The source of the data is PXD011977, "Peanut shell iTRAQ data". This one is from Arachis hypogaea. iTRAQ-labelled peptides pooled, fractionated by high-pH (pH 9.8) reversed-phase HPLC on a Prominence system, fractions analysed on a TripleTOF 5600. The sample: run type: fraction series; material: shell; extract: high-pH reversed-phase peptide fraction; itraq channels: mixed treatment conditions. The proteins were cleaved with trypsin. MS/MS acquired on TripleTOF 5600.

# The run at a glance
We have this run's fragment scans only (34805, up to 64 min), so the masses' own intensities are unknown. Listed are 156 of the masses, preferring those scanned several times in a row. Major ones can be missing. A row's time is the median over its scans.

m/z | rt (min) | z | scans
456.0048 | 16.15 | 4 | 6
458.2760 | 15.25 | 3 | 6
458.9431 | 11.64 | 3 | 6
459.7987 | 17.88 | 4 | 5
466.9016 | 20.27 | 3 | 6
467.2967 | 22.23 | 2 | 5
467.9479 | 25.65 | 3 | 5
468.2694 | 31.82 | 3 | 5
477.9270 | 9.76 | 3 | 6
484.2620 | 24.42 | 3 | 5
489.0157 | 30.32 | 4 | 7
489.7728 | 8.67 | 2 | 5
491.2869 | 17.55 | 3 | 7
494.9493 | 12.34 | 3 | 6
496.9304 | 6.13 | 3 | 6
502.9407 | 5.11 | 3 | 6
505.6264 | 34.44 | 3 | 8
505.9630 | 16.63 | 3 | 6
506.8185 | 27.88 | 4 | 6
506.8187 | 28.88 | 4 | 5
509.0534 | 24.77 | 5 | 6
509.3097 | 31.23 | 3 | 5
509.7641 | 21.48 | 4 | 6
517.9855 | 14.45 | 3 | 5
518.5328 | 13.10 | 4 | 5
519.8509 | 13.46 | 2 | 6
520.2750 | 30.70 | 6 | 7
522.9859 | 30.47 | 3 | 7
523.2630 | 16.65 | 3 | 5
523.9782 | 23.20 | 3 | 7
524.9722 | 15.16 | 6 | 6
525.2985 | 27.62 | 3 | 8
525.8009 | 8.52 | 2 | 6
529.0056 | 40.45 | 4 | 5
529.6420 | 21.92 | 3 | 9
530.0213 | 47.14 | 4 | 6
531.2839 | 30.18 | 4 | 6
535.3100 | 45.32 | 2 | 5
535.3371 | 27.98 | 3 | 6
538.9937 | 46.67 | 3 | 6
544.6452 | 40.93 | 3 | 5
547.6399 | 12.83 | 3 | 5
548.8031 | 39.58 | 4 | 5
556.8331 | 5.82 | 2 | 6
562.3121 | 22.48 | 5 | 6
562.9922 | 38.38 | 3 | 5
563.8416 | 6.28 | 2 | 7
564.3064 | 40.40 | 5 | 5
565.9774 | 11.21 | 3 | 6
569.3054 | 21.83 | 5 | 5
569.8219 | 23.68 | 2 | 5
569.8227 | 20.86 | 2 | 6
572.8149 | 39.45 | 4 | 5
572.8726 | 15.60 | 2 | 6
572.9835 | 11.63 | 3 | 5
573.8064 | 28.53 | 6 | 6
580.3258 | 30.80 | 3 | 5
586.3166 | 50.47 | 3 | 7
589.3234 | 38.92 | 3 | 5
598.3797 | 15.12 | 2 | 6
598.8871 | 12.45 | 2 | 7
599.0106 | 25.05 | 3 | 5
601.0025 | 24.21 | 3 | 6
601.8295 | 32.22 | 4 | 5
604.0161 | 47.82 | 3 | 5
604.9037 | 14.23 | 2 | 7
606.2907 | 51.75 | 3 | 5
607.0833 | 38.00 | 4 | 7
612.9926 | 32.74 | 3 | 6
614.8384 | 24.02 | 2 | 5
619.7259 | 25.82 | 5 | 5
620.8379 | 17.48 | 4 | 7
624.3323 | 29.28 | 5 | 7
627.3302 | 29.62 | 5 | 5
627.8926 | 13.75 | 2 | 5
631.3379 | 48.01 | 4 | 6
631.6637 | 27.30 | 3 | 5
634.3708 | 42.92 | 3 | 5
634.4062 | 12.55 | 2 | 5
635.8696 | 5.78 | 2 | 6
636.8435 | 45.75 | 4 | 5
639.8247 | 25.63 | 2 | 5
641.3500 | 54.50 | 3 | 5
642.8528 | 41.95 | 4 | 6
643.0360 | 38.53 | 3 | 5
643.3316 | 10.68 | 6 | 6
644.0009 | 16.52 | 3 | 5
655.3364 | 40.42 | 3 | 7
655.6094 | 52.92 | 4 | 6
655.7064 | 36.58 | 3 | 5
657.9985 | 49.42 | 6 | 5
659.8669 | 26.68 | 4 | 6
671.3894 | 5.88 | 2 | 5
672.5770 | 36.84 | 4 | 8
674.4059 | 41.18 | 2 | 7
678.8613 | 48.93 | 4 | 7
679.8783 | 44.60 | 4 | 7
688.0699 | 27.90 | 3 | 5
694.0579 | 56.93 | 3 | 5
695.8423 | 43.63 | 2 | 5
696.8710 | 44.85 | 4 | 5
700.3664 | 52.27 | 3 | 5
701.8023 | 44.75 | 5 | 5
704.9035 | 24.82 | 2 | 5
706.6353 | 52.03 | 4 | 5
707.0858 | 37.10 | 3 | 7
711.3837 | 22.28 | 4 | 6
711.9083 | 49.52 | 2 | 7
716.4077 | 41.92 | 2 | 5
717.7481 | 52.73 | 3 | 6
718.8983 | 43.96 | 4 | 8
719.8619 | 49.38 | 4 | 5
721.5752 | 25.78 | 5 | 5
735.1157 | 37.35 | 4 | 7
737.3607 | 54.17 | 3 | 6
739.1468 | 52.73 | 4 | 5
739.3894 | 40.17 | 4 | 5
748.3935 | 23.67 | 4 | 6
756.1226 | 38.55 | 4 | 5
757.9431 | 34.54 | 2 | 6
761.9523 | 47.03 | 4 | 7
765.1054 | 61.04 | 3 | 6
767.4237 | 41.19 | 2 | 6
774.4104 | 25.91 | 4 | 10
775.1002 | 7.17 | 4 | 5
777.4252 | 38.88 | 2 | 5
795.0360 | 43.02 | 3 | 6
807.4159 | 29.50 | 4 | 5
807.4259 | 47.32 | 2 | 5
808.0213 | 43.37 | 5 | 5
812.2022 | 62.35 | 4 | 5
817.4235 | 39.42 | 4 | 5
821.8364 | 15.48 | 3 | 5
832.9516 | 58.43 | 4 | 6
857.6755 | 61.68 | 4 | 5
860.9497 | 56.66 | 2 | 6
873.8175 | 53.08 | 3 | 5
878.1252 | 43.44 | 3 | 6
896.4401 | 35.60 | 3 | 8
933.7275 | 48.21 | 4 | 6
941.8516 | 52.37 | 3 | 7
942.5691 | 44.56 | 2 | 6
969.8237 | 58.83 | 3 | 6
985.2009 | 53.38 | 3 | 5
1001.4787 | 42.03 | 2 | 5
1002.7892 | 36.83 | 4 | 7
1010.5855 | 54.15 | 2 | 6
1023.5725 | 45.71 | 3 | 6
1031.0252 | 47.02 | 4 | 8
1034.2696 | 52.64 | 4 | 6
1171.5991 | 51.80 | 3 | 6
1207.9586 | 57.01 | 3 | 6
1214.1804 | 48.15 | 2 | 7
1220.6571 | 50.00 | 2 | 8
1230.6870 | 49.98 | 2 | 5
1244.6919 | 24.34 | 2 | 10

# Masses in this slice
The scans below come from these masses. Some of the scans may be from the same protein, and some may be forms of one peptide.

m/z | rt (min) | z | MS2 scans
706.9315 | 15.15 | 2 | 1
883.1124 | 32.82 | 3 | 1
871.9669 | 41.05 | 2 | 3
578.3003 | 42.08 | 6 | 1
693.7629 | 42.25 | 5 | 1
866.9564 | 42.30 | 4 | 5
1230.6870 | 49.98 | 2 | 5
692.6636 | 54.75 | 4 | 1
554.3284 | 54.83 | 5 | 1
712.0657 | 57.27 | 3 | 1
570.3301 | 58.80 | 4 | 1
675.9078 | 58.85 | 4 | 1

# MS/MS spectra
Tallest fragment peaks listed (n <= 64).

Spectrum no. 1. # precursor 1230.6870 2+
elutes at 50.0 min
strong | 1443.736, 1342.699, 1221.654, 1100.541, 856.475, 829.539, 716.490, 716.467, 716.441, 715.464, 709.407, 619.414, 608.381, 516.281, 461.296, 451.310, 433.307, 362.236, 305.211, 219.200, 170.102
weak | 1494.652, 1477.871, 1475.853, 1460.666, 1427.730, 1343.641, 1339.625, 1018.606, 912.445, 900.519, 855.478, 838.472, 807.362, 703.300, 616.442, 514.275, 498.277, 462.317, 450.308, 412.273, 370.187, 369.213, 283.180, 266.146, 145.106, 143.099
Peaks accounted for: 451.310 is y1 +K[iTRAQ8plex], 619.414 is y3 +PA, 716.467 is y4 +P, 829.539 is y5 +L, 1475.853 is y11, 362.236 is b1 +[iTRAQ8plex]-G, 461.296 is b2 +V, 608.381 is b3 +F, 709.407 is b4 +T, 856.475 is b5 +F, 1100.541 is b7 +ED, 1342.699 is b9 +EI, 1443.736 is b10 +T, 838.472 is b5-H2O, 433.307 is a2, 1221.654 is prec-H2O++
Possible identities:
* [iTRAQ8plex]-GVFTFEDEITSTLPPAK[iTRAQ8plex], 99%

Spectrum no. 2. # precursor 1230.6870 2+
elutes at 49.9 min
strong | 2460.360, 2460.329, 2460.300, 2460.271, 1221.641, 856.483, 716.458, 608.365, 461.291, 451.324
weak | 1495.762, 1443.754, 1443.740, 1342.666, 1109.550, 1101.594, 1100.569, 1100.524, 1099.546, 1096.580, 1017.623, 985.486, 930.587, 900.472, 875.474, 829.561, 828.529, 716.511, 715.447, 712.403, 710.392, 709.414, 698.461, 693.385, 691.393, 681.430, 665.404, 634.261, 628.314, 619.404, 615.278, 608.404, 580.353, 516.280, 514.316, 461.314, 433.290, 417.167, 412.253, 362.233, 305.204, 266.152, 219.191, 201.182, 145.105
Same precursor as scan 1 and at about the same time. Recurring here: scan 1's b1, b4, b5, b10, y3 and y4.
Peaks accounted for: 451.324 is y1 +K[iTRAQ8plex], 619.404 is y3 +PA, 716.458 is y4 +P, 930.587 is y6 +TL, 1017.623 is y7 +S, 362.233 is b1 +[iTRAQ8plex]-G, 608.365 is b3 +VF, 709.414 is b4 +T, 856.483 is b5 +F, 1100.569 is b7 +ED, 1342.666 is b9 +EI, 1443.740 is b10 +T, 2460.329 is prec
Possible identities:
* [iTRAQ8plex]-GVFTFEDEITSTLPPAK[iTRAQ8plex], 99%

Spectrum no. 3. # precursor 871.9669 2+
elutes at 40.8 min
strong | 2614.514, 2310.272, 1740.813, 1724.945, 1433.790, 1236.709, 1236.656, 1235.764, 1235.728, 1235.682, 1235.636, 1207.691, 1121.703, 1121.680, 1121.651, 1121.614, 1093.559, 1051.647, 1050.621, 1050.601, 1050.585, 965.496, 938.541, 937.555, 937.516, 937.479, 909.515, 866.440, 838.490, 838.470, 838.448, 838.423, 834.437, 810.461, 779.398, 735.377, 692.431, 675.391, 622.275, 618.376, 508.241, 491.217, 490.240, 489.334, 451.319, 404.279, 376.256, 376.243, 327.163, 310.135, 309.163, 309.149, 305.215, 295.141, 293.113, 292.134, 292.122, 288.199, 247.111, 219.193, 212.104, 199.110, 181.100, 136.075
Peaks accounted for: 310.135 is y2 +QY, 508.241 is y4 +PT, 622.275 is y5 +N, 376.256 is b1 +[iTRAQ8plex]-A, 489.334 is b2 +I, 618.376 is b3 +E, 675.391 is b4 +G, 838.470 is b5 +Y, 937.516 is b6 +V, 1050.621 is b7 +L, 1121.651 is b8 +A, 1235.682 is b9 +N, 1433.790 is b11 +PT, 293.113 is y2-NH3, 491.217 is y4-NH3, 810.461 is a5, 1207.691 is a9, 136.075 is Y immonium, 305.215 is cleaved tag
Possible identities:
* [iTRAQ8plex]-AIEGYVLANPTQY, 99%

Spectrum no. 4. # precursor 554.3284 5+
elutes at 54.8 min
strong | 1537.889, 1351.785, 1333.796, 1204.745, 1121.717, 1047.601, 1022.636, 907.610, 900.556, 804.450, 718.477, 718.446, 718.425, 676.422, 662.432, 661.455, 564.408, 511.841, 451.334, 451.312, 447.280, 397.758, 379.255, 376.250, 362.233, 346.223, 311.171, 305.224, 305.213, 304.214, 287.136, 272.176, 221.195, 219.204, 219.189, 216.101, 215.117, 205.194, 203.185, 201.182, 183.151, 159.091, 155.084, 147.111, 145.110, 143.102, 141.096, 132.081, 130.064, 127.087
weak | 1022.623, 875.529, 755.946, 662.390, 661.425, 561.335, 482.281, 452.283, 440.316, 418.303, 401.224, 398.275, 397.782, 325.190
Peaks accounted for: 451.312 is y1 +K[iTRAQ8plex], 564.408 is y2 +L, 661.455 is y3 +P, 718.477 is y4 +G, 362.233 is b1 +[iTRAQ8plex]-G, 907.610 is b3 +K[iTRAQ8plex]L, 1022.636 is b4 +D, 1121.717 is b5 +V, 1351.785 is b7 +TE, 1537.889 is b8 +W, 1204.745 is b6-H2O, 1333.796 is b7-H2O, 287.136 is int TNA, 159.091 is W immonium, 305.213 is cleaved tag
Possible identities:
* [iTRAQ8plex]-GK[iTRAQ8plex]LDVTEWLTNALGPLK[iTRAQ8plex], 99%

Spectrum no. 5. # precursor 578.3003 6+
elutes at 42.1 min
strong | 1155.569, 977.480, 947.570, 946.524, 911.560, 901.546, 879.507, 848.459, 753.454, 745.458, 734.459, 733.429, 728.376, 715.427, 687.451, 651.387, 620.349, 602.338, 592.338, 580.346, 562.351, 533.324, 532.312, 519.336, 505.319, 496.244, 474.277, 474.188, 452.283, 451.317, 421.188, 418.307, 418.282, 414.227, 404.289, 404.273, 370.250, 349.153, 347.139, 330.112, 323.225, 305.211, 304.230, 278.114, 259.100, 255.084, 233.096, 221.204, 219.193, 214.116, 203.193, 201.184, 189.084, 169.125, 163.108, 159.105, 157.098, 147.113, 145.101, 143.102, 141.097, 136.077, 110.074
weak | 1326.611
Peaks accounted for: 451.317 is y1 +K[iTRAQ8plex], 580.346 is y2 +E, 651.387 is y3 +A, 946.524 is y6 +PPT, 404.289 is b1 +[iTRAQ8plex]-V, 533.324 is b2 +E, 620.349 is b3 +S, 733.429 is b4 +I, 848.459 is b5 +D, 562.351 is y2-H2O, 602.338 is b3-H2O, 715.427 is b4-H2O, 505.319 is a2, 214.116 is int VGG, 136.077 is Y immonium, 305.211 is cleaved tag
Possible identities:
* [iTRAQ8plex]-VESIDEANYAYNYSVVGGVALPPTAEK[iTRAQ8plex], 90%

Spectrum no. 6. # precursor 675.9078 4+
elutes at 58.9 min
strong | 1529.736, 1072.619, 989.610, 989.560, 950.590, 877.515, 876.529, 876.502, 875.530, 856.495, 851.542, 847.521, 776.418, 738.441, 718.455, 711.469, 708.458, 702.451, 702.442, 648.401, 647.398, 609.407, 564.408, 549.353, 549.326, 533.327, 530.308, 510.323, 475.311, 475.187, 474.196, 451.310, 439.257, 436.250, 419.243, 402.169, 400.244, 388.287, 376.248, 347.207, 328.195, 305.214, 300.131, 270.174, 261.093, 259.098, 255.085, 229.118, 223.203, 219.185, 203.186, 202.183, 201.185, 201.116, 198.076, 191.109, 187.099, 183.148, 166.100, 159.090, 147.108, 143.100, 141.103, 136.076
Peaks accounted for: 451.310 is y1 +K[iTRAQ8plex], 847.521 is y4 +PIW, 647.398 is y11+++, 436.250 is b1 +[iTRAQ8plex]-M, 549.326 is b2 +I, 648.401 is b3 +V, 876.529 is b5 +LD, 989.610 is b6 +L, 159.090 is W immonium
Possible identities:
* [iTRAQ8plex]-MIVLDLFADVK[iTRAQ8plex]PIWK[iTRAQ8plex], 99%

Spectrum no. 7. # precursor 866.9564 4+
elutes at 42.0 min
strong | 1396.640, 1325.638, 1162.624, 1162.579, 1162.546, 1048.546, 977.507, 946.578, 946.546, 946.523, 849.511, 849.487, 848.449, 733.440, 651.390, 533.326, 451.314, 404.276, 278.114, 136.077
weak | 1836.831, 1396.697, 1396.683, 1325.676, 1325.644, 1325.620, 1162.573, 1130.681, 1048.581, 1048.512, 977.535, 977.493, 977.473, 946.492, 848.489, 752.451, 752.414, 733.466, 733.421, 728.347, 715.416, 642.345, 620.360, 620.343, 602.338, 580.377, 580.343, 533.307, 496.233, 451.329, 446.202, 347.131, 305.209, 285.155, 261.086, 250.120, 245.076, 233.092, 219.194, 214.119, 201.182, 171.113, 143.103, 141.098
Same neutral mass as scan 5, at another charge and at about the same time. The peaks in common include that scan's b2, b3, b4, y1 and y3.
Peaks accounted for: 451.314 is y1 +K[iTRAQ8plex], 651.390 is y3 +AE, 752.451 is y4 +T, 849.487 is y5 +P, 946.546 is y6 +P, 1130.681 is y8 +AL, 404.276 is b1 +[iTRAQ8plex]-V, 533.326 is b2 +E, 620.360 is b3 +S, 733.440 is b4 +I, 977.507 is b6 +DE, 1048.546 is b7 +A, 1162.579 is b8 +N, 1325.644 is b9 +Y, 1396.683 is b10 +A, 1836.831 is b13 +YNY, 602.338 is b3-H2O, 715.416 is b4-H2O, 171.113 is int VA, 214.119 is int VGG, 245.076 is int DE, 278.114 is int NY, 285.155 is int GGVA, 136.077 is Y immonium, 305.209 is cleaved tag
Possible identities:
* [iTRAQ8plex]-VESIDEANYAYNYSVVGGVALPPTAEK[iTRAQ8plex], 99%

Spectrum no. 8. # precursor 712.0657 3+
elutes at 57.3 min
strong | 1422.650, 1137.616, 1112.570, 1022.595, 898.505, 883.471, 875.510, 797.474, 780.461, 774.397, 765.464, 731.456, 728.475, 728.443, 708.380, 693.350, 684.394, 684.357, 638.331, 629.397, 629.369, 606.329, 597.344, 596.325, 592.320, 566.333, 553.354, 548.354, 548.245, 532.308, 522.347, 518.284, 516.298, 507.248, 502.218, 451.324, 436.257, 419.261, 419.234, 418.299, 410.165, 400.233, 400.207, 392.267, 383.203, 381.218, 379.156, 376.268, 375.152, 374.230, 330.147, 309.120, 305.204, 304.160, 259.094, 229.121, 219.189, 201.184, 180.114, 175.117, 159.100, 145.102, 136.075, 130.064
Peaks accounted for: 175.117 is y1 +R, 400.233 is y4 +PAG, 684.394 is y7 +GNI, 797.474 is y8 +I, 898.505 is y9 +T, 419.261 is b1 +[iTRAQ8plex]-N, 629.397 is b3 +PI, 728.475 is b4 +V, 1022.595 is b6 +FF, 1137.616 is b7 +D, 383.203 is y4-NH3
Possible identities:
* [iTRAQ8plex]-NPIVFFDVTIGNIPAGR, 99%

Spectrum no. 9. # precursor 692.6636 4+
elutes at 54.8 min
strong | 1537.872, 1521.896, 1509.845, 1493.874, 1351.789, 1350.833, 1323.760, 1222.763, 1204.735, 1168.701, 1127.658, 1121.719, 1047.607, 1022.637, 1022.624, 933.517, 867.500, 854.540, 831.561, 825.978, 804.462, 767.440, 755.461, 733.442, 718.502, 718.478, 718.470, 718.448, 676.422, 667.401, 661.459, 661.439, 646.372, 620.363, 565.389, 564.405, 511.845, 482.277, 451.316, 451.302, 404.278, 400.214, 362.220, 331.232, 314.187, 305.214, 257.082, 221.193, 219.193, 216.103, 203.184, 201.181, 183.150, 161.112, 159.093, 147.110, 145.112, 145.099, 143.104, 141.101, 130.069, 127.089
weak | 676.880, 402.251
Same neutral mass as scan 4, at another charge and at about the same time. Shared peaks include scan 4's b4, b5, b7, b8, y1, y2, y3 and y4.
Peaks accounted for: 451.316 is y1 +K[iTRAQ8plex], 564.405 is y2 +L, 661.459 is y3 +P, 331.232 is y3++, 718.478 is y4 +G, 831.561 is y5 +L, 1022.637 is b4, 1121.719 is b5 +V, 1222.763 is b6 +T, 1351.789 is b7 +E, 1537.872 is b8 +W, 825.978 is b9++ +L, 933.517 is b11++ +TN, 1204.735 is b6-H2O, 667.401 is b7-H2O++, 867.500 is b10-H2O++, 159.093 is W immonium, 305.214 is cleaved tag
Possible identities:
* [iTRAQ8plex]-GK[iTRAQ8plex]LDVTEWLTNALGPLK[iTRAQ8plex], 99%

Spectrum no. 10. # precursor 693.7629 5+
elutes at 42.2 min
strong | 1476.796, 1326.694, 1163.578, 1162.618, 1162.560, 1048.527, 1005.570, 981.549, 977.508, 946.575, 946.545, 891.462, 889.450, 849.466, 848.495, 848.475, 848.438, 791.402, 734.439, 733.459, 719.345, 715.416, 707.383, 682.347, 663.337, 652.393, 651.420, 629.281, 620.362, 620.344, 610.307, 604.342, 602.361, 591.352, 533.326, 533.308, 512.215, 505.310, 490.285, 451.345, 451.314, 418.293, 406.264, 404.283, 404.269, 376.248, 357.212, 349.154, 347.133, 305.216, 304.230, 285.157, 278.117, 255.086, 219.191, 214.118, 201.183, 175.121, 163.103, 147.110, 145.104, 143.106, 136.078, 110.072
The same neutral mass as scan 7, in a different charge state and at about the same time. Recurring here: that scan's b1, b2, b3, b6, b7, y1 and y6.
Peaks accounted for: 451.314 is y1 +K[iTRAQ8plex], 946.545 is y6, 404.283 is b1 +[iTRAQ8plex]-V, 533.326 is b2 +E, 620.362 is b3 +S, 848.475 is b5 +ID, 977.508 is b6 +E, 1048.527 is b7 +A, 734.439 is y4-H2O, 715.416 is b4-H2O, 214.118 is int VGG, 285.157 is int GGVA, 512.215 is int NYAY, 136.078 is Y immonium
Possible identities:
* [iTRAQ8plex]-VESIDEANYAYNYSVVGGVALPPTAEK[iTRAQ8plex], 90%

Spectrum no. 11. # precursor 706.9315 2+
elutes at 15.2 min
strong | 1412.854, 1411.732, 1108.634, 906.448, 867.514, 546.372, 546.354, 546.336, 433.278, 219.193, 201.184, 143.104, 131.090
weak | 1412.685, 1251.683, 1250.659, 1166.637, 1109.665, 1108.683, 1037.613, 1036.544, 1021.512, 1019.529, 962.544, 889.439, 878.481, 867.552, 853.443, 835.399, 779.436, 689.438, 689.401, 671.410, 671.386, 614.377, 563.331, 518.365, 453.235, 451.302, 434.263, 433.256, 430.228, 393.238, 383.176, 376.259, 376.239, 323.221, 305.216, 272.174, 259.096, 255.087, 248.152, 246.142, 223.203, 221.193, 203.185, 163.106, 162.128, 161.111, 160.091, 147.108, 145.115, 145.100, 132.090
Peaks accounted for: 614.377 is y2 +YK[iTRAQ8plex], 671.410 is y3 +G, 867.514 is y5 +PV, 434.263 is y5++, 1037.613 is y7 +GL, 433.278 is b2 +[iTRAQ8plex]-AG, 546.354 is b3 +L, 962.544 is b7, 518.365 is a3, 1412.854 is prec
Possible identities:
* [iTRAQ8plex]-AGLPVGYK[iTRAQ8plex], 98%

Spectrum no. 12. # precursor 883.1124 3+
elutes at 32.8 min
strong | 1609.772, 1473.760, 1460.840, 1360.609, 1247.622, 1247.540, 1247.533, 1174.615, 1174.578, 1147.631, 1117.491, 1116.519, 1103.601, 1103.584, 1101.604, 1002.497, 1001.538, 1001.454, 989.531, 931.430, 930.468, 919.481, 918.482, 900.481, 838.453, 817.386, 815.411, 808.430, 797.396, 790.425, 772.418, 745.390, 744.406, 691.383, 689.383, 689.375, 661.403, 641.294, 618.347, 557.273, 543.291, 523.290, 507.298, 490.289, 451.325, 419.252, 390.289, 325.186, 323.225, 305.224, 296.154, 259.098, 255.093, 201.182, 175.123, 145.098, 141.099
Peaks accounted for: 815.411 is y7, 1116.519 is y10 +DAD, 1247.540 is y11 +M, 1360.609 is y12 +I, 419.252 is b1 +[iTRAQ8plex]-N, 490.289 is b2 +A, 618.347 is b3 +Q, 689.383 is b4 +A, 790.425 is b5 +T, 918.482 is b6 +Q, 989.531 is b7 +A, 1103.584 is b9 +GG, 1174.615 is b10 +A, 797.396 is y7-H2O, 772.418 is b5-H2O, 900.481 is b6-H2O
Possible identities:
* [iTRAQ8plex]-NAQATQAGGAIIMDADATSMLHR, 99%

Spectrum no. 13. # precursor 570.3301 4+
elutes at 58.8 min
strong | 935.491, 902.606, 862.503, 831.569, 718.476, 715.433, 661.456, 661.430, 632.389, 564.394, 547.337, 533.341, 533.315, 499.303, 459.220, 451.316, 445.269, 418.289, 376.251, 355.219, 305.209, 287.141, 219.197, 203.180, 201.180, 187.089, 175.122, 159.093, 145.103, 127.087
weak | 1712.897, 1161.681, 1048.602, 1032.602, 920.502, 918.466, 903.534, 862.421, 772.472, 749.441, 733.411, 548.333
Relative to scan 4, the neutral mass is about 489.31 Da lighter. The peaks in common include scan 4's y1, y2, y3 and y4. Shifted by that mass: scan 4's b3 to 418.289 (b1 here), b4 to 533.315 (b2 here), b5 to 632.389 (b3 here).
Peaks accounted for: 451.316 is y1 +K[iTRAQ8plex], 564.394 is y2 +L, 661.456 is y3 +P, 718.476 is y4 +G, 831.569 is y5 +L, 902.606 is y6 +A, 418.289 is b1 +[iTRAQ8plex]-L, 533.315 is b2 +D, 632.389 is b3 +V, 715.433 is b4-H2O, 159.093 is W immonium, 305.209 is cleaved tag
Possible identities:
* [iTRAQ8plex]-LDVTEWLTNALGPLK[iTRAQ8plex], 99%

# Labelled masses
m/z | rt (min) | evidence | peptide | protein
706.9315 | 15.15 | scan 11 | [iTRAQ8plex]-AGLPVGYK[iTRAQ8plex] | peptidylprolyl isomerase (A0A444XZ95)
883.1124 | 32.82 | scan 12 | [iTRAQ8plex]-NAQATQAGGAIIMDADATSMLHR | a variant or close relative of Alanine--tRNA ligase (A0A445E3E5)
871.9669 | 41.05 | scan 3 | [iTRAQ8plex]-AIEGYVLANPTQY | a variant or close relative of Bet v I/Major latex protein domain-containing protein (A0A445AWT1)
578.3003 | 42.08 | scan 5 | [iTRAQ8plex]-VESIDEANYAYNYSVVGGVALPPTAEK[iTRAQ8plex] | Bet v I/Major latex protein domain-containing protein (A0A445AWT1)
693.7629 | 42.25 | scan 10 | [iTRAQ8plex]-VESIDEANYAYNYSVVGGVALPPTAEK[iTRAQ8plex] | Bet v I/Major latex protein domain-containing protein (A0A445AWT1)
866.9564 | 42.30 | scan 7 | [iTRAQ8plex]-VESIDEANYAYNYSVVGGVALPPTAEK[iTRAQ8plex] | Bet v I/Major latex protein domain-containing protein (A0A445AWT1)
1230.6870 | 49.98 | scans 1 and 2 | [iTRAQ8plex]-GVFTFEDEITSTLPPAK[iTRAQ8plex] | a variant or close relative of Bet v I/Major latex protein domain-containing protein (A0A445AWT1)
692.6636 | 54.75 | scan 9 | [iTRAQ8plex]-GK[iTRAQ8plex]LDVTEWLTNALGPLK[iTRAQ8plex] | Alanine--tRNA ligase (A0A445E3E5)
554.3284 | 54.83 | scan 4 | [iTRAQ8plex]-GK[iTRAQ8plex]LDVTEWLTNALGPLK[iTRAQ8plex] | Alanine--tRNA ligase (A0A445E3E5)
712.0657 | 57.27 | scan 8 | [iTRAQ8plex]-NPIVFFDVTIGNIPAGR | peptidylprolyl isomerase (A0A444XZ95)
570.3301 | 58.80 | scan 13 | [iTRAQ8plex]-LDVTEWLTNALGPLK[iTRAQ8plex] | Alanine--tRNA ligase (A0A445E3E5)
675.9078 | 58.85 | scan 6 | [iTRAQ8plex]-MIVLDLFADVK[iTRAQ8plex]PIWK[iTRAQ8plex] | peptidylprolyl isomerase (A0A444XZ95)

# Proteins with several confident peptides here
- Scans 1, 2, 3, 5, 7 and 10: 3 peptides of Bet v I/Major latex protein domain-containing protein (Ahy_B01g055598, A0A445AWT1) or of its close relatives.
- Scans 4, 9, 12 and 13: 3 peptides of Alanine--tRNA ligase (Ahy_A03g016492, A0A445E3E5) or of its close relatives.
- Scans 6, 8 and 11: 3 peptides of peptidylprolyl isomerase (Ahy_B08g089978, A0A444XZ95). These scans cover residues 400-414, 860-876 and 1057-1064 of its 1207 residues.